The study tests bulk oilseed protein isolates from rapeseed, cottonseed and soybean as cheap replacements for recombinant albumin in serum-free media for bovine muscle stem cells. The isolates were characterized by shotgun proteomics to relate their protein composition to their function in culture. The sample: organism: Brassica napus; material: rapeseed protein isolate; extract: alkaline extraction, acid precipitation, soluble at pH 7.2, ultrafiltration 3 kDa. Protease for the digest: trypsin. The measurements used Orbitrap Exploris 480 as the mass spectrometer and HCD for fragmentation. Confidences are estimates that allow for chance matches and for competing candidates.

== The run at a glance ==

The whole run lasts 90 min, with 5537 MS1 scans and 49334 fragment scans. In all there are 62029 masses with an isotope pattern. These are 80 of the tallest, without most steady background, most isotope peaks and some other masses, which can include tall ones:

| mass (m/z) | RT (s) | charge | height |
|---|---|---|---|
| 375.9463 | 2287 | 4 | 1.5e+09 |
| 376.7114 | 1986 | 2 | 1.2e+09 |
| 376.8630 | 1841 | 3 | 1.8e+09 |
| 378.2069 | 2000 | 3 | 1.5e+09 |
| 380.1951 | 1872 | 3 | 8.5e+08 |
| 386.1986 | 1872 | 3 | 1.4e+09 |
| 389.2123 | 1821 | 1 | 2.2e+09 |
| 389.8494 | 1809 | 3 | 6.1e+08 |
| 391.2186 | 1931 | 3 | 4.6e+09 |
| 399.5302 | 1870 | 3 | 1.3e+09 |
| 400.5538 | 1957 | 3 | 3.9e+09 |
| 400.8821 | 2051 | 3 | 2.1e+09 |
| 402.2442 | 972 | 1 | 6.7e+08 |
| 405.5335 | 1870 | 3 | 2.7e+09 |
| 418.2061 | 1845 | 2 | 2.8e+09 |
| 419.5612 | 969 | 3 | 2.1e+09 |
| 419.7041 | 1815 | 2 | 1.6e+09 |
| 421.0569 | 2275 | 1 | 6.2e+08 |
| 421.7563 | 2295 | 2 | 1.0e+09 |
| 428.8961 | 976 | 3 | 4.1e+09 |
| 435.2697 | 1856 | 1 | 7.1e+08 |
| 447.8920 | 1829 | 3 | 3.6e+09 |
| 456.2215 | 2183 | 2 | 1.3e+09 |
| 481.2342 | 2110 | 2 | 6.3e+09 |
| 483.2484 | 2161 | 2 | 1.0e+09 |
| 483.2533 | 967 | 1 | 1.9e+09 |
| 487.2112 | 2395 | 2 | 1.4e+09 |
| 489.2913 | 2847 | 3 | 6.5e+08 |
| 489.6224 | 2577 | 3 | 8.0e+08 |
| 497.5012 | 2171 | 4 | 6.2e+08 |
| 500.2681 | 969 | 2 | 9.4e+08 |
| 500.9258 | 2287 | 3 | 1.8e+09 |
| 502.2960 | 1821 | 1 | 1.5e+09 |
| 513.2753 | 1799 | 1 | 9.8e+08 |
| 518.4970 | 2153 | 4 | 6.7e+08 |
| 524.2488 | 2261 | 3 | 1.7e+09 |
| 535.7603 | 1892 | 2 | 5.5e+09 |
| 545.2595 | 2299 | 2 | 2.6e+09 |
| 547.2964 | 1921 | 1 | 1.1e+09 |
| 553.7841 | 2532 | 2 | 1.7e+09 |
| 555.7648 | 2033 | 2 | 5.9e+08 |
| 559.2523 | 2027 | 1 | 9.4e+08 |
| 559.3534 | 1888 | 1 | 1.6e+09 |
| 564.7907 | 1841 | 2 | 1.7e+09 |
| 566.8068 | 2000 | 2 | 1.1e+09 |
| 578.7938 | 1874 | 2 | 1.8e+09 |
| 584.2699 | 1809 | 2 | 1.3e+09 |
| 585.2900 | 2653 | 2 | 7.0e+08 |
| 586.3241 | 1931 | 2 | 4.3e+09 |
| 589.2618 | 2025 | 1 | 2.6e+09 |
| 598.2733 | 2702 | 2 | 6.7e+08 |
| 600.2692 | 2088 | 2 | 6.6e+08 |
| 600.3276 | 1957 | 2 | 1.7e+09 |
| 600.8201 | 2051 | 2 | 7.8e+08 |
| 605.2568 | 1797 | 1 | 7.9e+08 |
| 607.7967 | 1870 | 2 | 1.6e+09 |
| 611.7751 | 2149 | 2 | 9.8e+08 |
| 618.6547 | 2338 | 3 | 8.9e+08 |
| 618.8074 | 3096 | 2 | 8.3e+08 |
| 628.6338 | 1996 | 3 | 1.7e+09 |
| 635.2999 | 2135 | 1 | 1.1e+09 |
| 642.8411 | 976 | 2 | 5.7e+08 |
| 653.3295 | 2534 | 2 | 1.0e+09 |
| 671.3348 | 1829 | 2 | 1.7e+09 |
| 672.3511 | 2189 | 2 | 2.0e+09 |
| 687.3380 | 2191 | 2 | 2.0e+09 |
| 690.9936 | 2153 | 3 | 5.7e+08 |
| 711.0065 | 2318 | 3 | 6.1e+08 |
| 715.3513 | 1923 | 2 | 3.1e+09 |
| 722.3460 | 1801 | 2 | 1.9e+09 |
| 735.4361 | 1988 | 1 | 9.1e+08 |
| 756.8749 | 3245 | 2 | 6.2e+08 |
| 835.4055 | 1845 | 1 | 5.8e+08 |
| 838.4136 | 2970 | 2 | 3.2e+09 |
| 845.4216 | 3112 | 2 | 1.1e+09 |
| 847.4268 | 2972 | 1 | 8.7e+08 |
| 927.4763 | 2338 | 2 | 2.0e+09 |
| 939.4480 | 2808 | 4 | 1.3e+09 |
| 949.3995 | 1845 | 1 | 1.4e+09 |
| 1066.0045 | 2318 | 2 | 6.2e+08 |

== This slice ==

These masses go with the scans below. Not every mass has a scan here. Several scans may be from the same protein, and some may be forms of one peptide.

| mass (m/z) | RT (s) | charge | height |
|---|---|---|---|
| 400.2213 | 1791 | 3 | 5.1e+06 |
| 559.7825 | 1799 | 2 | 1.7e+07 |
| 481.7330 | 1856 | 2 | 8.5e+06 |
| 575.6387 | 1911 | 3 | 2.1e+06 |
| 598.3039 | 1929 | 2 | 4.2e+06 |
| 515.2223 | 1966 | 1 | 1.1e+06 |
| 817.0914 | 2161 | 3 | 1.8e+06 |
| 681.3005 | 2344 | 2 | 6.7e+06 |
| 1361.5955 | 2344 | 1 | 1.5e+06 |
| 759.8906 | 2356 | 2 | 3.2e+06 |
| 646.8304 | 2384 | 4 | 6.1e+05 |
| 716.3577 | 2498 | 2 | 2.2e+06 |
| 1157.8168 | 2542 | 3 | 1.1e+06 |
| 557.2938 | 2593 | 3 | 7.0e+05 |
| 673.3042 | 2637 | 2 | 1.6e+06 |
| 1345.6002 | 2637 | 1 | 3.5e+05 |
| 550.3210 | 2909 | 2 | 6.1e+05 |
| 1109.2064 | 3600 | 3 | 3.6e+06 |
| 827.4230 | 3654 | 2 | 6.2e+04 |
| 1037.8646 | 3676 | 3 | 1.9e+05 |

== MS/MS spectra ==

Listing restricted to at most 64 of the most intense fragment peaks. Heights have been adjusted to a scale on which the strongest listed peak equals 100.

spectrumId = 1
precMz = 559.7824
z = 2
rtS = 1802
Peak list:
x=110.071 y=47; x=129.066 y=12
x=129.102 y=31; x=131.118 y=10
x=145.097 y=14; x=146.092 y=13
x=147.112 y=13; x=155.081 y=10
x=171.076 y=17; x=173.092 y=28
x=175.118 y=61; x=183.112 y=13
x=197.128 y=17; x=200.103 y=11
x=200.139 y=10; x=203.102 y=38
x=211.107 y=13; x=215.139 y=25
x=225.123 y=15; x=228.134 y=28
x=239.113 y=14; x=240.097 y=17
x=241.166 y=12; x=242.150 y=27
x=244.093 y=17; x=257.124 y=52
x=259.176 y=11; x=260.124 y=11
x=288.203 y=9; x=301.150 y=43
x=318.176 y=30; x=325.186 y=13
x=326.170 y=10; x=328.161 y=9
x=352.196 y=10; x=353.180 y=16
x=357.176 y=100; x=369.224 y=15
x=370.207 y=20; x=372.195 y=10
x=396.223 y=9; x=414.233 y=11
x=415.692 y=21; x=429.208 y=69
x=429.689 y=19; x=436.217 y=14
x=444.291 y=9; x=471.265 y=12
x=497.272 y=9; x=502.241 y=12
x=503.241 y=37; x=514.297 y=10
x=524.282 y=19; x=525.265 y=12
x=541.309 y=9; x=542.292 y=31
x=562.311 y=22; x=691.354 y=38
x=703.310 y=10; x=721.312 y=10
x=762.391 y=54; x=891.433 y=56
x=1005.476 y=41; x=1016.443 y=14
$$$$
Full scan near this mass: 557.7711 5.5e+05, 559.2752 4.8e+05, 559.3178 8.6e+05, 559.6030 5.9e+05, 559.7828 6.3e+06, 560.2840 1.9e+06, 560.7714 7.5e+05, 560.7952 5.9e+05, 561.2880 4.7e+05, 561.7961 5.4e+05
Fragment annotation: 357.176 [b3]; 175.118 [y1]; 891.433 [y7]; 762.391 [y6]; 1005.476 [y8]; 691.354 [y5]; 503.241 [y8(2+)]; 228.134 [b2]; 562.311 [y4]; 211.107 [b2-17]; 200.139 [a2]
Best match: INEAEMQKR [0.99]

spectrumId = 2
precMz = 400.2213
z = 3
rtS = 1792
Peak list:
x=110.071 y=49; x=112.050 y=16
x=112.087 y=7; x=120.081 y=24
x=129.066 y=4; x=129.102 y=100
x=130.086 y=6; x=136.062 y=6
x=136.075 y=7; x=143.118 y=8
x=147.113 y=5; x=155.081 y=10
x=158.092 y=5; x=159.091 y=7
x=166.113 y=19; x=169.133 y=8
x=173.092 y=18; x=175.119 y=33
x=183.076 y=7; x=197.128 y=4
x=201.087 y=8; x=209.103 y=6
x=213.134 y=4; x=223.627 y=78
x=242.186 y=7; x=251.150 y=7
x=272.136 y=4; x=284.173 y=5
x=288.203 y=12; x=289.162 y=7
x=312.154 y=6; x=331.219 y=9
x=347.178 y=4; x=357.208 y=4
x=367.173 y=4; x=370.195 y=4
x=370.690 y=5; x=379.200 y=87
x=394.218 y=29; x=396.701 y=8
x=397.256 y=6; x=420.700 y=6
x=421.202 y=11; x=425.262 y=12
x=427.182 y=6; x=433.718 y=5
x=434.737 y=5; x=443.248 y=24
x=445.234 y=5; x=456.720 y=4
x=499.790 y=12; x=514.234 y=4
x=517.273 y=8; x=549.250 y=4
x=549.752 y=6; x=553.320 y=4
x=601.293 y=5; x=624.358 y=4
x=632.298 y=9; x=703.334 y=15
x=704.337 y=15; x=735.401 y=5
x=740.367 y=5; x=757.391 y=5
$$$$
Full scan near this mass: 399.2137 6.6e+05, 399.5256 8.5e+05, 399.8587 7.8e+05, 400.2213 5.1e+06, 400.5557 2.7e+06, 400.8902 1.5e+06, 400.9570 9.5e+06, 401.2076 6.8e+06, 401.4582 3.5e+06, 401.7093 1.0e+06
Fragment annotation: 379.200 [y6(2+)]; 223.627 [y3(2+)]; 175.119 [y1]; 394.218 [p-18(3+)]; 443.248 [y7(2+)]; 166.113 [y2(2+)]; 173.092 [a2]; 499.790 [y8(2+)]; 331.219 [y2]; 201.087 [b2]; 169.133 [PV-28 internal]; 112.087 [Imm-R-17]; 183.076 [b2-18]; 242.186 [LK internal]; 427.182 [PVDD internal]; 312.154 [PVD internal]; 757.391 [y6]; 434.737 [y7-17(2+)]; 158.092 [y1-17]; 370.690 [y6-17(2+)]; 735.401 [b7-18]; 740.367 [y6-17]; 370.195 [y6-18(2+)]; 357.208 [y9(3+)]; 272.136 [y4-18(2+)]; 197.128 [PV internal]
Best match: EALKPVDDRR [0.99]
Further peaks fit a co-eluting peptide: C(cam)RKEFQQAQHLR, charge 4, m/z 400.96; its peaks: 288.203 [y2]; 425.262 [y3]; 445.234 [b3]; 553.320 [y4]; 624.358 [y5]

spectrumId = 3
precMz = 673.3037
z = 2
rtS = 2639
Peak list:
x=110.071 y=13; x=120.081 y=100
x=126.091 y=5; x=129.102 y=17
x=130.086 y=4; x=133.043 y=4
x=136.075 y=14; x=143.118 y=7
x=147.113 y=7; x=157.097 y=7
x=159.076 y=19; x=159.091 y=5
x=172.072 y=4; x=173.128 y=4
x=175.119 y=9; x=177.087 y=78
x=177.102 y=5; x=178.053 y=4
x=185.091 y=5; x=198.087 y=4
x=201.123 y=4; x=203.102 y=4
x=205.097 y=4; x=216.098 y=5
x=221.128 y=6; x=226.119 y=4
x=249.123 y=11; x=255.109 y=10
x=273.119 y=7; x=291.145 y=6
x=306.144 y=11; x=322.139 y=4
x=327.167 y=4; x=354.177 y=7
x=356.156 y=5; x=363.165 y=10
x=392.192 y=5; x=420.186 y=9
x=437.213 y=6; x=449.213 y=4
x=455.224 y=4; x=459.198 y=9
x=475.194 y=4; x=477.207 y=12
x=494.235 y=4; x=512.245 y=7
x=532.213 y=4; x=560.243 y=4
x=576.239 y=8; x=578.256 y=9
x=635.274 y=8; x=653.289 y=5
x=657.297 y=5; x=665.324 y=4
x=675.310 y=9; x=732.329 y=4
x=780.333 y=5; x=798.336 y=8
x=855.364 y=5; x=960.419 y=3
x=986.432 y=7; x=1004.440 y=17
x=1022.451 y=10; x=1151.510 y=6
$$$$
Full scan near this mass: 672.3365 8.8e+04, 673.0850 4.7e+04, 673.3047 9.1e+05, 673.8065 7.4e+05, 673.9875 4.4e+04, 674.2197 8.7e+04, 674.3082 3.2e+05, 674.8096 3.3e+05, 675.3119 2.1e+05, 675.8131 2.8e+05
Fragment annotation: 120.081 [Imm-F]; 177.087 [y2]; 159.076 [y2-18]; 1004.440 [b13-18]; 129.102 [a2]; 136.075 [Imm-Y]; 477.207 [y6-18]; 249.123 [FT internal]; 306.144 [y3-18]; 363.165 [y4-18]; 1022.451 [b13]; 420.186 [y5-18]; 675.310 [b8-18]; 578.256 [y7-18]; 798.336 [y9-18]; 635.274 [y8-18]; 157.097 [b2]; 273.119 [GGGT internal]; 354.177 [b5-18]; 512.245 [b7-18]; 221.128 [FT-28 internal]; 1151.510 [b14-18]; 216.098 [GGT internal]; 185.091 [TT-18 internal]; 177.102 [GF-28 internal]; 653.289 [y8]; 855.364 [y10-18]; 203.102 [TT internal]; 172.072 [GGG internal]; 198.087 [GGT-18 internal]; 455.224 [b6-18]; 205.097 [GF internal]; 322.139 [TGY internal]; 732.329 [b9-18]
Best match: VGGGTTGYGTGGGFTG [0.90]

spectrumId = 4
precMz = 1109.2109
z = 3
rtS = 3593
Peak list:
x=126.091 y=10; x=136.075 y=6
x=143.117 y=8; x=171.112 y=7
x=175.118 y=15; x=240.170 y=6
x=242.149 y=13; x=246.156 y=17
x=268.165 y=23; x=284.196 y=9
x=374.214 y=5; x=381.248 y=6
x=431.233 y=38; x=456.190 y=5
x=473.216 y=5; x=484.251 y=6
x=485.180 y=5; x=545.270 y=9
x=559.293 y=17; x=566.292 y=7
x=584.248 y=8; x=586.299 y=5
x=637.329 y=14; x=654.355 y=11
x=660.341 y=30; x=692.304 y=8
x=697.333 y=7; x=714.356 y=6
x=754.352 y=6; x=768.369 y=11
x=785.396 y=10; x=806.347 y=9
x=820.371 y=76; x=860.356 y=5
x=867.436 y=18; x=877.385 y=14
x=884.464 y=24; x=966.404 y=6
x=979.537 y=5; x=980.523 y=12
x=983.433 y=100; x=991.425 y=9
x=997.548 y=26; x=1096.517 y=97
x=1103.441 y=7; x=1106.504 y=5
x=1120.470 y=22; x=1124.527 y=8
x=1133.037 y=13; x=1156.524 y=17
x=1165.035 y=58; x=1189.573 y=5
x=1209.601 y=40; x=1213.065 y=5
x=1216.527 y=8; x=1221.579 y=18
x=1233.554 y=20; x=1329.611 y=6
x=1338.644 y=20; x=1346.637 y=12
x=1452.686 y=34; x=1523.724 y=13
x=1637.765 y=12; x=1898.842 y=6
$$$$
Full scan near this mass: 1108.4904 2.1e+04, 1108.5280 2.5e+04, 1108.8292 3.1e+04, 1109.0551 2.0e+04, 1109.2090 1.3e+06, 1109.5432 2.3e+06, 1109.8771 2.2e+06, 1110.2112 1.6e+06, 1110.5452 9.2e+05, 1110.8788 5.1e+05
Fragment annotation: no assignments
Best match: no peptide assigned

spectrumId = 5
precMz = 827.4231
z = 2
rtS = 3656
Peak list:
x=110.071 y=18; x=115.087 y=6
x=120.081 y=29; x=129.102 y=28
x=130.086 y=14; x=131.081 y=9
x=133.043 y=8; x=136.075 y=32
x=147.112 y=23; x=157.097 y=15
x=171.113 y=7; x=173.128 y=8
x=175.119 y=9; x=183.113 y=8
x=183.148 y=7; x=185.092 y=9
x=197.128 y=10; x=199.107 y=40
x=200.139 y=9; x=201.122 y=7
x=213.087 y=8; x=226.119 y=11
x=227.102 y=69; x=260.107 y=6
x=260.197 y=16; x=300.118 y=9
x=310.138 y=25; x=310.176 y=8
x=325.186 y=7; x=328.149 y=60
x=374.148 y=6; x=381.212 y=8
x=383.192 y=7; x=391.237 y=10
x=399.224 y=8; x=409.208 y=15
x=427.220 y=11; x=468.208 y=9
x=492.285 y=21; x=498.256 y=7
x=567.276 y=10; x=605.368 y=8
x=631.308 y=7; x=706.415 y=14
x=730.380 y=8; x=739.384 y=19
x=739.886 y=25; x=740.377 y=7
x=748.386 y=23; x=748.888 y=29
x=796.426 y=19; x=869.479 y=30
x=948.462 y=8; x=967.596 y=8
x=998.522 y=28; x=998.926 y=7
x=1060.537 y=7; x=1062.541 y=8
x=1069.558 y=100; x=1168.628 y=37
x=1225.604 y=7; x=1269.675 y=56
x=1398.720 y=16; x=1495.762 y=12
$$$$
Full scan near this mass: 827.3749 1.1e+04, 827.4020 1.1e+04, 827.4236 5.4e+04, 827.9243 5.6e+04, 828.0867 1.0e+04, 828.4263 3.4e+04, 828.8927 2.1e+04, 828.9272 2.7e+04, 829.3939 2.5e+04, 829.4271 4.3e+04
Fragment annotation: 1069.558 [y9]; 227.102 [PE internal]; 328.149 [PET internal]; 1269.675 [y11]; 199.107 [PE-28 internal]; 1168.628 [y10]; 136.075 [Imm-Y]; 869.479 [y7]; 748.888 [y13(2+) M+1]; 998.522 [y8]; 129.102 [y1-18]; 310.138 [PET-18 internal]; 739.886 [y13-18(2+) M+1]; 748.386 [y13(2+)]; 147.112 [y1]; 492.285 [y4]; 739.384 [y13-18(2+)]; 260.197 [y2]; 1398.720 [y12]; 157.097 [SP-28 internal]; 130.086 [y1-17]; 706.415 [y6]; 1495.762 [y13]; 427.220 [PETV internal]; 567.276 [b6-18]; 391.237 [y3]; 131.081 [a2]; 468.208 [b5-18]; 185.092 [SP internal]; 183.113 [TV-18 internal]; 605.368 [y5]; 173.128 [TV-28 internal]; 498.256 [PETVA internal]; 201.122 [TV internal]; 171.113 [VA internal]
Best match: ASPETVAEYTLTMLK [0.99]

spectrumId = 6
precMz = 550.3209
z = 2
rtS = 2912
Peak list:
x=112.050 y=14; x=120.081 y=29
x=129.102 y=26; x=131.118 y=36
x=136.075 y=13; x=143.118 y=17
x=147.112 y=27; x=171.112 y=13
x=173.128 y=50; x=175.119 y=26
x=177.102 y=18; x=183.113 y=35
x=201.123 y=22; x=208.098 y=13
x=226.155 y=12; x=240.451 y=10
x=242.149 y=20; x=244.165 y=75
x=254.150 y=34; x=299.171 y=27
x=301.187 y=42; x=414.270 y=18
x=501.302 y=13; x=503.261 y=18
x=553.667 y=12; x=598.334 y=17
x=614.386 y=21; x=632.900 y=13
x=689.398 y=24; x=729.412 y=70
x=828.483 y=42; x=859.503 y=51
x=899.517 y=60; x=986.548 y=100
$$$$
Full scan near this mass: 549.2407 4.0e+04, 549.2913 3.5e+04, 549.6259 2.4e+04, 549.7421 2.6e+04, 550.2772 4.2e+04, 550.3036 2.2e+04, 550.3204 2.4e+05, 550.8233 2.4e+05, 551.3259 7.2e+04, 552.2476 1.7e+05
Fragment annotation: 986.548 [y10]; 244.165 [y2]; 729.412 [y7]; 899.517 [y9]; 173.128 [a2]; 828.483 [y8]; 301.187 [y3]; 183.113 [b2-18]; 254.150 [b3-18]; 147.112 [y1]; 129.102 [y1-18]; 201.123 [b2]; 614.386 [y6]; 242.149 [y5-18(2+)]; 414.270 [y4]; 143.118 [AV-28 internal]; 501.302 [y5]; 171.112 [AV internal]; 226.155 [y2-18]
Best match: ISAVDLSLGPK [0.99]

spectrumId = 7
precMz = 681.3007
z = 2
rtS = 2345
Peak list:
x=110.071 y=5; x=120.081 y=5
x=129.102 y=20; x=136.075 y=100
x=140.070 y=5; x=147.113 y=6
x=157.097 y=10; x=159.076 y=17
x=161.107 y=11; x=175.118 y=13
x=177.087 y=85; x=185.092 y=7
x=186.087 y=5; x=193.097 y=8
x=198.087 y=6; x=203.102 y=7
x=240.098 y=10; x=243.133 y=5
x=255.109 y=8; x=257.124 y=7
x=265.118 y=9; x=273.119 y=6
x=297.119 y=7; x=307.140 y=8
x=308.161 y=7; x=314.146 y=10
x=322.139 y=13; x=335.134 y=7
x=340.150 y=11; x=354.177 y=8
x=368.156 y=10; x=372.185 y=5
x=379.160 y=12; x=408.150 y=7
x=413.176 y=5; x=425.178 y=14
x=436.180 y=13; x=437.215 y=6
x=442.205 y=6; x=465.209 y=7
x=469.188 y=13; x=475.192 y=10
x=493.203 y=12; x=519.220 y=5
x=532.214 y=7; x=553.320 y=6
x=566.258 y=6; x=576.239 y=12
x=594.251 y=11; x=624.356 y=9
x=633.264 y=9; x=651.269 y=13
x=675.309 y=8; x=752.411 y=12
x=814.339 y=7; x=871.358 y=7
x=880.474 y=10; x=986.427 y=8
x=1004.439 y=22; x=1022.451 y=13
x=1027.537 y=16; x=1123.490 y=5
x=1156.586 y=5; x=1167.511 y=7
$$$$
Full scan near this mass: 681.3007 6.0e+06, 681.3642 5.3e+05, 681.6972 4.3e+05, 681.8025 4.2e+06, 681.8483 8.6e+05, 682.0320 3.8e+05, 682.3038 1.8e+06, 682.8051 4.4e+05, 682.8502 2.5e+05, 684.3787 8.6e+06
Fragment annotation: 136.075 [Imm-Y]; 177.087 [y2]; 1004.439 [b13-18]; 129.102 [a2]; 159.076 [y2-18]; 322.139 [y3-18]; 651.269 [y8-18]; 436.180 [y5-18]; 1022.451 [b13]; 493.203 [y6-18]; 379.160 [y4-18]; 340.150 [y3]; 594.251 [y7-18]; 157.097 [b2]; 265.118 [YT internal]; 675.309 [b8-18]; 354.177 [b5-18]; 185.092 [TT-18 internal]; 335.134 [GGGY internal]; 1167.511 [b14-18]; 814.339 [y9-18]; 203.102 [TT internal]; 871.358 [y10-18]; 273.119 [GGGT internal]; 372.185 [b5]
Best match: VGGGTTGYGTGGGYTG [0.90]

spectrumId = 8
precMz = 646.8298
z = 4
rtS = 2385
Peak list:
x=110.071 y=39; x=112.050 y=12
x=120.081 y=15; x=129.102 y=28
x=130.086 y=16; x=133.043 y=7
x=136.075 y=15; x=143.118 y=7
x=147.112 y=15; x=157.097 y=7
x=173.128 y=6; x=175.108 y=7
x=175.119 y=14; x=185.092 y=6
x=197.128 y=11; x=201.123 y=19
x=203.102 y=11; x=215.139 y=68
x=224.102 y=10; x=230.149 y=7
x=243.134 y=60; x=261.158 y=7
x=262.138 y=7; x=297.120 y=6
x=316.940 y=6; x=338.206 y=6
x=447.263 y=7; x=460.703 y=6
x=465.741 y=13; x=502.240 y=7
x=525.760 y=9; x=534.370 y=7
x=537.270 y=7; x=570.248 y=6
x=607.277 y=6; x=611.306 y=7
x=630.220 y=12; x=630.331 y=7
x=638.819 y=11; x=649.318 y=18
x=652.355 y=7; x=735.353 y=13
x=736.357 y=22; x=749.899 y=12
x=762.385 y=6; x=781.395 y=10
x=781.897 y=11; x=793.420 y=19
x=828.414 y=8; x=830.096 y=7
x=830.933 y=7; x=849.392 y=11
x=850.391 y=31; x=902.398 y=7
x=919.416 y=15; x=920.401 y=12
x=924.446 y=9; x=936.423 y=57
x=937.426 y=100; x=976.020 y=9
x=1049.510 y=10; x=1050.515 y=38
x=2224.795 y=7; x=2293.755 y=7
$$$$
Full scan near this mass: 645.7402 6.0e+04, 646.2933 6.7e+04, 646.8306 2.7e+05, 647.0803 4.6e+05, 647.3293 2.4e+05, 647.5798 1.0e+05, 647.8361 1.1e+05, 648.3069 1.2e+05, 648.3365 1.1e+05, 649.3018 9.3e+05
Fragment annotation: no assignments
Best match: not identified

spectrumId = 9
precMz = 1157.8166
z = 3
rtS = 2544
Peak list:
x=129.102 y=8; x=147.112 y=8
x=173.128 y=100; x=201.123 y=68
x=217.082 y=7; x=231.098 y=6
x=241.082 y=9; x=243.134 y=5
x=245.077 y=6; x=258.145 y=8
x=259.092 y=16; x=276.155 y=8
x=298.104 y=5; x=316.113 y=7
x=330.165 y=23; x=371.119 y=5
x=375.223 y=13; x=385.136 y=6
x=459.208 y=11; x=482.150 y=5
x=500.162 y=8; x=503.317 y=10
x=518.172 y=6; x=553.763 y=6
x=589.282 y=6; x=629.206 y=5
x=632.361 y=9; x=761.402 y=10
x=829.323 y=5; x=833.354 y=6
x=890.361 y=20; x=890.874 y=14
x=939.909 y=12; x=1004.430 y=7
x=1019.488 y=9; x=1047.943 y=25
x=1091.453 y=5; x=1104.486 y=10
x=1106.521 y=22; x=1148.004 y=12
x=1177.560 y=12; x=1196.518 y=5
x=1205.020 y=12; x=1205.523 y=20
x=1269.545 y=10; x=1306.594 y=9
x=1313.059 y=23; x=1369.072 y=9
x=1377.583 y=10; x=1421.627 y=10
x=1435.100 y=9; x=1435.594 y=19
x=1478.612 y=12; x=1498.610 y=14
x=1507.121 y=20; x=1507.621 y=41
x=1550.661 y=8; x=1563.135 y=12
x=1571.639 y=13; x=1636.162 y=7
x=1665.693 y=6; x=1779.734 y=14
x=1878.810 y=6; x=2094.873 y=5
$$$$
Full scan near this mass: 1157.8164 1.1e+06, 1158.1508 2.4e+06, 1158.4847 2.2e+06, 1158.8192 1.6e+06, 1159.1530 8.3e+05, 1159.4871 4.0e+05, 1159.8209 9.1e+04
Fragment annotation: 173.128 [a2]; 201.123 [b2]; 1507.621 [y27(2+) M+1]; 1047.943 [y18(2+)]; 330.165 [b3]; 1313.059 [y23(2+)]; 1106.521 [y9]; 1205.523 [y21(2+) M+1]; 1507.121 [y27(2+)]; 1435.594 [y25(2+) M+1]; 259.092 [EE internal]; 1779.734 [y15]; 1498.610 [y27-17(2+)]; 375.223 [y3]; 1571.639 [y28(2+)]; 1563.135 [y28-17(2+)]; 1205.020 [y21(2+)]; 1478.612 [y26(2+)]; 1177.560 [y10]; 1148.004 [y20(2+)]; 939.909 [y16(2+)]; 459.208 [b4]; 1269.545 [y22(2+)]; 1104.486 [y19(2+)]; 503.317 [y4]; 1421.627 [y12]; 761.402 [y6]; 1435.100 [y25(2+)]; 1306.594 [y11]; 241.082 [EE-18 internal]; 1019.488 [y8]; 632.361 [y5]; 1369.072 [y24-17(2+)]; 147.112 [y1]; 129.102 [y1-18]; 1550.661 [y13]; 276.155 [y2]; 258.145 [y2-18]; 1636.162 [y29(2+)]; 217.082 [ES internal]; 316.113 [EEG internal]; 1004.430 [y17(2+)]; 833.354 [y14(2+)]; 553.763 [y9(2+)]; 245.077 [DE internal]; 1878.810 [y16]; 1665.693 [y14]; 231.098 [EE-28 internal]; 589.282 [y10(2+)]; 2094.873 [y18]; 243.134 [LE internal]; 829.323 [b8-18]; 1196.518 [y21-17(2+)]; 298.104 [EEG-18 internal]
Best match: SLEEGSDESENSLSEVNDEDEASEEEEKVEK [0.99]

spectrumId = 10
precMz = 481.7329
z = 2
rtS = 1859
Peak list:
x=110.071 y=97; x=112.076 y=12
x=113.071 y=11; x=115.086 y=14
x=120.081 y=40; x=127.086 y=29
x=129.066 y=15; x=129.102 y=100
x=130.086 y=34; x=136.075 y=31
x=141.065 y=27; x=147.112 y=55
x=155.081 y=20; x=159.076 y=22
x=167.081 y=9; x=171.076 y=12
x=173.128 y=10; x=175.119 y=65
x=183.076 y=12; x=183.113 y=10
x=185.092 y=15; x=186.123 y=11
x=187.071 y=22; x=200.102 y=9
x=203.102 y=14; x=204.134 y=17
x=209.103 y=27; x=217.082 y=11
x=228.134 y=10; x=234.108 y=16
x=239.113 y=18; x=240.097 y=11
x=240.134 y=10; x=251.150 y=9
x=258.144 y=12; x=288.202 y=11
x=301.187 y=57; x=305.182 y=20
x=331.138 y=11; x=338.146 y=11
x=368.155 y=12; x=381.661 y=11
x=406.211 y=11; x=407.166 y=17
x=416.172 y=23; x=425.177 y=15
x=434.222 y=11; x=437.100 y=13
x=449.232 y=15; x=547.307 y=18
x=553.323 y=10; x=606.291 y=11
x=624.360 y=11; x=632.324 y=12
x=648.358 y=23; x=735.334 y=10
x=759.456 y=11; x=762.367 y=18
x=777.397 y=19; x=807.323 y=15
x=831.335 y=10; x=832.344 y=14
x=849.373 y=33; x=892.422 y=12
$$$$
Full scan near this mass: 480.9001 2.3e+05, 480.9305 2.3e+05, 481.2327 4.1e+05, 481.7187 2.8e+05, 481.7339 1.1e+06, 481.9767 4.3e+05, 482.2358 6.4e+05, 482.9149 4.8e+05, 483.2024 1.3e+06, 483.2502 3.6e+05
Compared with scan 1, the neutral mass is about 156.10 Da lighter. Shared peaks include that scan's b2. Moved by the same mass: scan 1's y4 to 406.211 (y3 here), y6 to 606.291 (y5 here), y7 to 735.334 (y6 here), y8 to 849.373 (y7 here).
Fragment annotation: 129.102 [y1-18]; 147.112 [y1]; 130.086 [y1-17]; 849.373 [y7]; 832.344 [y7-17]; 258.144 [y2-17]; 606.291 [y5]; 406.211 [y3]; 735.334 [y6]; 228.134 [b2]
Best match: INEAEMQK [0.85] or something unlisted [0.15]

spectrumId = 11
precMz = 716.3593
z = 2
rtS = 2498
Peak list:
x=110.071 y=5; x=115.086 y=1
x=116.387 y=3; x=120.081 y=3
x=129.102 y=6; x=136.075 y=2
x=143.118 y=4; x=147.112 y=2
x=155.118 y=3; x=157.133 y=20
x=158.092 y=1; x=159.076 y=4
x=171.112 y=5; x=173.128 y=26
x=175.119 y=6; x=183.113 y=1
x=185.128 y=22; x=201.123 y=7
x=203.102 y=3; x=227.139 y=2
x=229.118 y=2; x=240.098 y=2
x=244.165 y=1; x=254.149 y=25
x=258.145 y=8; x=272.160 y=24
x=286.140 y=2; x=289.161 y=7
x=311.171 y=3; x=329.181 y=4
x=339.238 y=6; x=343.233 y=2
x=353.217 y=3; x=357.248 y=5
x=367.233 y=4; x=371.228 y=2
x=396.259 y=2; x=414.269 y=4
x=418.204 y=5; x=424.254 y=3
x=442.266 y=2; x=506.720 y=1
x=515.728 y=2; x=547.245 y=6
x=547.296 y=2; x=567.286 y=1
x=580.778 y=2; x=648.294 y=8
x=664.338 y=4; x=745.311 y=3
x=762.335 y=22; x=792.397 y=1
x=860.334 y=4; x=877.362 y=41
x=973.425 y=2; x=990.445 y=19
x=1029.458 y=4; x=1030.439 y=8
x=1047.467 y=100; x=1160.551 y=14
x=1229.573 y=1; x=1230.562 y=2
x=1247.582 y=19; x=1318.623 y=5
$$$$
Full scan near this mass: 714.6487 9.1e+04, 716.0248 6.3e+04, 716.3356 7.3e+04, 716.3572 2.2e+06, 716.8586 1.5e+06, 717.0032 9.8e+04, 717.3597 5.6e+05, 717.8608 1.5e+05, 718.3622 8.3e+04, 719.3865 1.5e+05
Fragment annotation: 1047.467 [y9]; 877.362 [y7]; 173.128 [SI-28 internal]; 254.149 [b3-18]; 272.160 [b3]; 762.335 [y6]; 185.128 [b2]; 157.133 [a2]; 990.445 [y8]; 1247.582 [y11]; 1160.551 [y10]; 648.294 [y5]; 258.145 [SIG internal]; 1030.439 [y9-17]; 201.123 [SI internal]; 289.161 [y2]; 547.245 [y4]; 175.119 [y1]; 1318.623 [y12]; 418.204 [y3]; 171.112 [IG internal]; 143.118 [IG-28 internal]; 367.233 [b4-18]; 159.076 [AS internal]; 860.334 [y7-17]; 1029.458 [y9-18]; 414.269 [a5]; 329.181 [ASIG internal]; 745.311 [y6-17]; 424.254 [b5-18]; 580.778 [y10(2+)]; 442.266 [b5]; 286.140 [GLD internal]; 1230.562 [y11-17]; 515.728 [y9-17(2+)]; 229.118 [LD internal]; 371.228 [SIGL internal]; 973.425 [y8-17]; 244.165 [a3]; 183.113 [SI-18 internal]; 1229.573 [y11-18]; 158.092 [y1-17]
Best match: LASIGLDNTEENR [0.99]

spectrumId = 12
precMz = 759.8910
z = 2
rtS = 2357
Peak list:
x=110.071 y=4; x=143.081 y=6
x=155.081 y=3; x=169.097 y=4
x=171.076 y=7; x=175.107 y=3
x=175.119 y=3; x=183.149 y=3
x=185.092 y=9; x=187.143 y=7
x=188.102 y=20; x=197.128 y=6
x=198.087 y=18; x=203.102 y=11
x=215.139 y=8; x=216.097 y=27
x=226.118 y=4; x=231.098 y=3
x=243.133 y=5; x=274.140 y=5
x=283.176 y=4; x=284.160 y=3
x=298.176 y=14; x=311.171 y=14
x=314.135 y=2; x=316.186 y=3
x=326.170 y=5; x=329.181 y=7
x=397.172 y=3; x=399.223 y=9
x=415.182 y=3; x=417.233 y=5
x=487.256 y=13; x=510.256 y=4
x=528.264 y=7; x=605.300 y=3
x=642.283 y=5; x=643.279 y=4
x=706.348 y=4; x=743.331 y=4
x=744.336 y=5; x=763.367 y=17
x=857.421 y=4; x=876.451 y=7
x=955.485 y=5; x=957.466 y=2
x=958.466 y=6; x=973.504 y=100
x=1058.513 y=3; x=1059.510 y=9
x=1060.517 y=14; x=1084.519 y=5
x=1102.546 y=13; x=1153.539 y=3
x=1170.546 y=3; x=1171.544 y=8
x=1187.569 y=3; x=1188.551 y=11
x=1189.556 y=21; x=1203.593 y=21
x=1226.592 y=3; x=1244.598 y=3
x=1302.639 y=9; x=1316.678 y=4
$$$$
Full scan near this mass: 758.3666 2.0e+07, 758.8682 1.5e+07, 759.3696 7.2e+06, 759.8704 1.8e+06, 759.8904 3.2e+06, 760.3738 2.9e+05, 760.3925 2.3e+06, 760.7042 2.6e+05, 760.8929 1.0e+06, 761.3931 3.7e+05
Fragment annotation: 973.504 [y10]; 216.097 [TN internal]; 1203.593 [y12]; 188.102 [TN-28 internal]; 198.087 [TN-18 internal]; 763.367 [y8]; 298.176 [b3-18]; 1102.546 [y11]; 487.256 [y10(2+)]; 203.102 [b2]; 185.092 [b2-18]; 399.223 [b4-18]; 215.139 [TL internal]; 187.143 [TL-28 internal]; 876.451 [y9]; 528.264 [b5-18]; 197.128 [TL-18 internal]; 417.233 [b4]; 955.485 [y10-18]; 1316.678 [y13]; 706.348 [y7]; 175.107 [a2]; 605.300 [y6]; 231.098 [TE internal]; 175.119 [y1]; 316.186 [b3]
Best match: TTLTEPIGTNTGTGR [0.99]

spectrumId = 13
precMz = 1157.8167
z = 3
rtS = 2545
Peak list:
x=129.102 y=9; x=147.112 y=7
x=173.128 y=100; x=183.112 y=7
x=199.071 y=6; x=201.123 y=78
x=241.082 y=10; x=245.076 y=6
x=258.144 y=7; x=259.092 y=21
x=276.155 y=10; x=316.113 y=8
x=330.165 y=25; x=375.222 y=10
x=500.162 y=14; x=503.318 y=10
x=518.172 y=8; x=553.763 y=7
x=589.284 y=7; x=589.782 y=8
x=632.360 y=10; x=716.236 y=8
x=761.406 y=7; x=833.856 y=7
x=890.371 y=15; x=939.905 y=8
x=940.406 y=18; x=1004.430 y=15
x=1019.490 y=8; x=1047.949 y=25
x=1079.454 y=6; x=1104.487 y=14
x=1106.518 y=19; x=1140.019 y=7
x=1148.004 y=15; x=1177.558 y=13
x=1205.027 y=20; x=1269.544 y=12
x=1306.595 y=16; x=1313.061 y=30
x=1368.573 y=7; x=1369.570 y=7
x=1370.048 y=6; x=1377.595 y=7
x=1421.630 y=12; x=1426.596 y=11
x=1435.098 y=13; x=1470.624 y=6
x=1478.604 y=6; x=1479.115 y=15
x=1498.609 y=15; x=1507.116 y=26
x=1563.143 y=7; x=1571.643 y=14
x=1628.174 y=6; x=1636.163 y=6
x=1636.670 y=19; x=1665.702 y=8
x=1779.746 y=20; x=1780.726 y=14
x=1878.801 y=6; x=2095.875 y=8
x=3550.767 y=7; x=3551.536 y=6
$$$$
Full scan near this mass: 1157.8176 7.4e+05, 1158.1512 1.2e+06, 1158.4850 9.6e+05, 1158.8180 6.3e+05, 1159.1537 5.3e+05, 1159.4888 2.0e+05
The same precursor as scan 9 and at about the same time. The peaks in common include that scan's y21(2+), y22(2+), y23(2+), y25(2+), y26(2+), y27(2+), y28(2+) and y29(2+).
Fragment annotation: 173.128 [a2]; 201.123 [b2]; 1313.061 [y23(2+)]; 1507.116 [y27(2+)]; 330.165 [b3]; 1047.949 [y18(2+)]; 259.092 [EE internal]; 1779.746 [y15]; 1205.027 [y21(2+)]; 1106.518 [y9]; 1636.670 [y29(2+) M+1]; 940.406 [y16(2+) M+1]; 1306.595 [y11]; 1479.115 [y26(2+) M+1]; 1148.004 [y20(2+)]; 1498.609 [y27-17(2+)]; 890.371 [y15(2+)]; 1004.430 [y17(2+)]; 1571.643 [y28(2+)]; 1104.487 [y19(2+)]; 1177.558 [y10]; 1435.098 [y25(2+)]; 1421.630 [y12]; 1269.544 [y22(2+)]; 1426.596 [y25-17(2+)]; 276.155 [y2]; 632.360 [y5]; 375.222 [y3]; 503.318 [y4]; 241.082 [EE-18 internal]; 129.102 [y1-18]; 316.113 [EEG internal]; 939.905 [y16(2+)]; 1019.490 [y8]; 1665.702 [y14]; 589.782 [y10(2+) M+1]; 258.144 [y2-18]; 761.406 [y6]; 1563.143 [y28-17(2+)]; 553.763 [y9(2+)]; 147.112 [y1]; 1377.595 [y24(2+)]; 1368.573 [y24-18(2+)]; 589.284 [y10(2+)]; 183.112 [b2-18]; 1478.604 [y26(2+)]; 245.076 [DE internal]; 1636.163 [y29(2+)]; 1878.801 [y16]
Best match: SLEEGSDESENSLSEVNDEDEASEEEEKVEK [0.99]

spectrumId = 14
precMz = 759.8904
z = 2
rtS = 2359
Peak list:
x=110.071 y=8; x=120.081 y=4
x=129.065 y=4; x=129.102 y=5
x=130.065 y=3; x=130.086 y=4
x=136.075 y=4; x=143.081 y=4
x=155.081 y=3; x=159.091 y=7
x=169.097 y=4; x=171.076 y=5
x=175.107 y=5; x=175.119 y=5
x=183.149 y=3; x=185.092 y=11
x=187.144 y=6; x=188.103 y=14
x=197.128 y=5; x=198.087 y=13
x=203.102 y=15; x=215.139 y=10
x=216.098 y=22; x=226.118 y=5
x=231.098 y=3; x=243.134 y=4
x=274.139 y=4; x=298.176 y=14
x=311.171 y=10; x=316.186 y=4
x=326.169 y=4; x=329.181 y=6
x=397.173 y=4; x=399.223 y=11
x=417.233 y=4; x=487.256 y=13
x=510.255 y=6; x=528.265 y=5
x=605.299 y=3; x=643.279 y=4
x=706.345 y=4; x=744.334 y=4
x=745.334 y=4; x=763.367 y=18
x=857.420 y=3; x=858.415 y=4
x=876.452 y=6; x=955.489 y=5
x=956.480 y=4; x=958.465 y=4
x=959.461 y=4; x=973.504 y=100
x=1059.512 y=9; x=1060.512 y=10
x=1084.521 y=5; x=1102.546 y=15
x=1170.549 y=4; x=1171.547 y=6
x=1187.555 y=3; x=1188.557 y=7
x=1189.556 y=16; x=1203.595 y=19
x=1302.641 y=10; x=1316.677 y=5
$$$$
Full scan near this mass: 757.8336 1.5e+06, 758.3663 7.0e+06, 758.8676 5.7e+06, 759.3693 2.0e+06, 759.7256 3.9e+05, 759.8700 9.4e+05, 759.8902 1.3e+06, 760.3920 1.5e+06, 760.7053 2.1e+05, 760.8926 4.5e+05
Same precursor as scan 12 and at about the same time. Shared peaks include that scan's y7, y8, y9, y10, y10(2+), y11, y12 and y13.
Fragment annotation: 973.504 [y10]; 216.098 [TN internal]; 1203.595 [y12]; 763.367 [y8]; 1102.546 [y11]; 203.102 [b2]; 298.176 [b3-18]; 188.103 [TN-28 internal]; 487.256 [y10(2+)]; 198.087 [TN-18 internal]; 399.223 [b4-18]; 185.092 [b2-18]; 215.139 [TL internal]; 187.144 [TL-28 internal]; 876.452 [y9]; 528.265 [b5-18]; 197.128 [TL-18 internal]; 175.119 [y1]; 1316.677 [y13]; 955.489 [y10-18]; 175.107 [a2]; 417.233 [b4]; 706.345 [y7]; 956.480 [y10-17]; 316.186 [b3]; 231.098 [TE internal]; 605.299 [y6]
Best match: TTLTEPIGTNTGTGR [0.99]

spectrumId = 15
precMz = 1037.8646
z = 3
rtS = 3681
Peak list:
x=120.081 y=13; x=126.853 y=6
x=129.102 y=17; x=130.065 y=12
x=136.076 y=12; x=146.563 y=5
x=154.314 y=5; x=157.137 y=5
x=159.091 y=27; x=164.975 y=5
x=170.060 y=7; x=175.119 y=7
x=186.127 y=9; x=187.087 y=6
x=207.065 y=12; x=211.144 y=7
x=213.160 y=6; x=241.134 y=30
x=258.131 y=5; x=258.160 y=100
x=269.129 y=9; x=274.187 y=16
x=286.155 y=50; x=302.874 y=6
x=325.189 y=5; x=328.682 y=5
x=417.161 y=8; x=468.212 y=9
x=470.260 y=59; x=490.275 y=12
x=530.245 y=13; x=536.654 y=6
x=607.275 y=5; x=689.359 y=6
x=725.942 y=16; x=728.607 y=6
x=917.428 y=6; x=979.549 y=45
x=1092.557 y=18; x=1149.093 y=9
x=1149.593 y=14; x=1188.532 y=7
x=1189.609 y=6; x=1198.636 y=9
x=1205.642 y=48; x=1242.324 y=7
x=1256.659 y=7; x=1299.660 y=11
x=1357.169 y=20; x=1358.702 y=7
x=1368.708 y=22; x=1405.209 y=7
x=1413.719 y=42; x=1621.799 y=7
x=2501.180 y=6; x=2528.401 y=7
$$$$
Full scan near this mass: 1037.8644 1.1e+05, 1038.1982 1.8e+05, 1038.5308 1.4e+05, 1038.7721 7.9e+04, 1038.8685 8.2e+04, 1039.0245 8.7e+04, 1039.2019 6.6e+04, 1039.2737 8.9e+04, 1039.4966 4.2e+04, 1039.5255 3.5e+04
Fragment annotation: 258.160 [a2]; 470.260 [y4]; 286.155 [b2]; 1205.642 [y11]; 979.549 [y9]; 1413.719 [y25(2+)]; 159.091 [Imm-W]; 1368.708 [y12]; 1357.169 [y24(2+)]; 1092.557 [y19(2+)]; 129.102 [y1-18]; 1149.593 [y20(2+) M+1]; 490.275 [y9(2+)]; 136.076 [Imm-Y]; 1299.660 [y23(2+)]; 1198.636 [y21(2+)]; 1149.093 [y20(2+)]; 417.161 [DSDV internal]; 1405.209 [y25-17(2+)]; 211.144 [PL internal]; 213.160 [VL internal]
Best match: WVLDSDVITQSLEEKYPEPPLTTPPEK [0.90]

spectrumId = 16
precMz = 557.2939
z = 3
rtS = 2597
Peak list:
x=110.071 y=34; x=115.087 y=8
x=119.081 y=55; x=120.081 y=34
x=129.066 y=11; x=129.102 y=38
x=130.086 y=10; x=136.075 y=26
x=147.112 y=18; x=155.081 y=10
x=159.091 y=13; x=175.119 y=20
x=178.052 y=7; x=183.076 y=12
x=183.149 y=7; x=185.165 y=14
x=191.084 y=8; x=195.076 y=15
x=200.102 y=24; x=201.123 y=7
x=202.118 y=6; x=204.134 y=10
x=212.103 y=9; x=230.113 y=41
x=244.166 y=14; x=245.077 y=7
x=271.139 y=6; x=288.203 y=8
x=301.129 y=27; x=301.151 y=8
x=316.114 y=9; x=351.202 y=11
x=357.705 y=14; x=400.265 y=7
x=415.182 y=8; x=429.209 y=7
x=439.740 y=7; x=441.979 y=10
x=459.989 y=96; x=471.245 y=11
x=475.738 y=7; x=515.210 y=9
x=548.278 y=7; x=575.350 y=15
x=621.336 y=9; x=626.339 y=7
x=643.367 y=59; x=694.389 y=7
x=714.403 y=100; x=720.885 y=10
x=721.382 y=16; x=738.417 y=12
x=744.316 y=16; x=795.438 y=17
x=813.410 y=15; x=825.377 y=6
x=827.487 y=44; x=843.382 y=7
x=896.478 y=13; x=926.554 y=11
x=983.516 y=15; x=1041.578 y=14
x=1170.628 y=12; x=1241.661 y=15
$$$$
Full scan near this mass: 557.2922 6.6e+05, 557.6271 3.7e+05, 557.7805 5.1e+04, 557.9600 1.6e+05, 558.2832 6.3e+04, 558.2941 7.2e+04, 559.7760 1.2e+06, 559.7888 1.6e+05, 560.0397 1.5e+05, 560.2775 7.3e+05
Fragment annotation: 714.403 [y6]; 643.367 [y5]; 827.487 [y7]; 230.113 [b2]; 129.102 [y1-18]; 200.102 [QA internal]; 147.112 [y1]; 721.382 [y13(2+) M+1]; 744.316 [b7]; 1241.661 [y11]; 357.705 [y6(2+)]; 244.166 [y2]; 1041.578 [y9]; 159.091 [Imm-W]; 1170.628 [y10]; 471.245 [AGWR internal]; 129.066 [AG internal]; 926.554 [y8]; 130.086 [y1-17]; 720.885 [y13(2+)]; 316.114 [AED internal]; 212.103 [b2-18]; 621.336 [y11(2+)]; 415.182 [AEDV internal]; 301.151 [b3]; 245.077 [ED internal]; 429.209 [b4]; 843.382 [b8]; 400.265 [y3]; 626.339 [y5-17]; 202.118 [a2]; 825.377 [b8-18]; 271.139 [AQA internal]
Best match: TQAQAEDVIAGWRPK [0.99]

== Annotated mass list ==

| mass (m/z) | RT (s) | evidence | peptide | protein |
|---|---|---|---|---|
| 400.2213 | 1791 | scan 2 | EALKPVDDRR | Uncharacterized protein (A0ABQ7Y9F6) |
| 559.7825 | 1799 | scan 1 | INEAEMQKR | Group I late embryogenesis abundant protein (Q56UQ3) |
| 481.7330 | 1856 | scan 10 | INEAEMQK | Group I late embryogenesis abundant protein (Q56UQ3) |
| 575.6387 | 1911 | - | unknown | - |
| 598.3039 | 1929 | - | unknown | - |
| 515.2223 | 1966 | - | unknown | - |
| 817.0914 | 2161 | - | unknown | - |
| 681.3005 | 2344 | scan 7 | VGGGTTGYGTGGGYTG | Group I late embryogenesis abundant protein (Q56UQ3) |
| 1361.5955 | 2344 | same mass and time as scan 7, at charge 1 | VGGGTTGYGTGGGYTG | Group I late embryogenesis abundant protein (Q56UQ3) |
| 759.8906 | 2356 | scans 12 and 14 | TTLTEPIGTNTGTGR | a variant or close relative of Group I late embryogenesis abundant protein (Q56UQ3) |
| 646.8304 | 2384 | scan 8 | unknown | - |
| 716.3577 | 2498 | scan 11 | LASIGLDNTEENR | Fructose-bisphosphate aldolase (A0A078HKF7) |
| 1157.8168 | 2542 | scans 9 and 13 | SLEEGSDESENSLSEVNDEDEASEEEEKVEK | Uncharacterized protein (A0ABQ7Y9F6) |
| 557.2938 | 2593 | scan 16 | TQAQAEDVIAGWRPK | GST N-terminal domain-containing protein (A0ABQ8E8Q4) |
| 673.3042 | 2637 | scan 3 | VGGGTTGYGTGGGFTG | a variant or close relative of Group I late embryogenesis abundant protein (Q56UQ3) |
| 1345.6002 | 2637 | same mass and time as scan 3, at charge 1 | VGGGTTGYGTGGGFTG | a variant or close relative of Group I late embryogenesis abundant protein (Q56UQ3) |
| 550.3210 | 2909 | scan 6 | ISAVDLSLGPK | GST N-terminal domain-containing protein (A0ABQ8E8Q4) |
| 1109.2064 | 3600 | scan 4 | unknown | - |
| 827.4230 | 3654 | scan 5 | ASPETVAEYTLTMLK | Fructose-bisphosphate aldolase (A0A078HKF7) |
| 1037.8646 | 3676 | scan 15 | WVLDSDVITQSLEEKYPEPPLTTPPEK | GST N-terminal domain-containing protein (A0ABQ8E8Q4) |

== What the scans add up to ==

- Scans 1, 3, 7, 10, 12 and 14: 5 peptides of Group I late embryogenesis abundant protein (Q56UQ3) or of its close relatives.
- Scans 2, 9 and 13: 2 peptides of Uncharacterized protein (HID58_082008, A0ABQ7Y9F6). These scans cover residues 686-695 and 776-806 of its 833 residues.
- Scans 5 and 11: 2 peptides of Fructose-bisphosphate aldolase (BnaC02g33660D, A0A078HKF7). These scans cover residues 74-86 and 272-286 of its 389 residues.
- Scans 6, 15 and 16: 3 peptides of GST N-terminal domain-containing protein (HID58_004476, A0ABQ8E8Q4). These scans cover residues 622-648, 699-709 and 748-762 of its 1213 residues.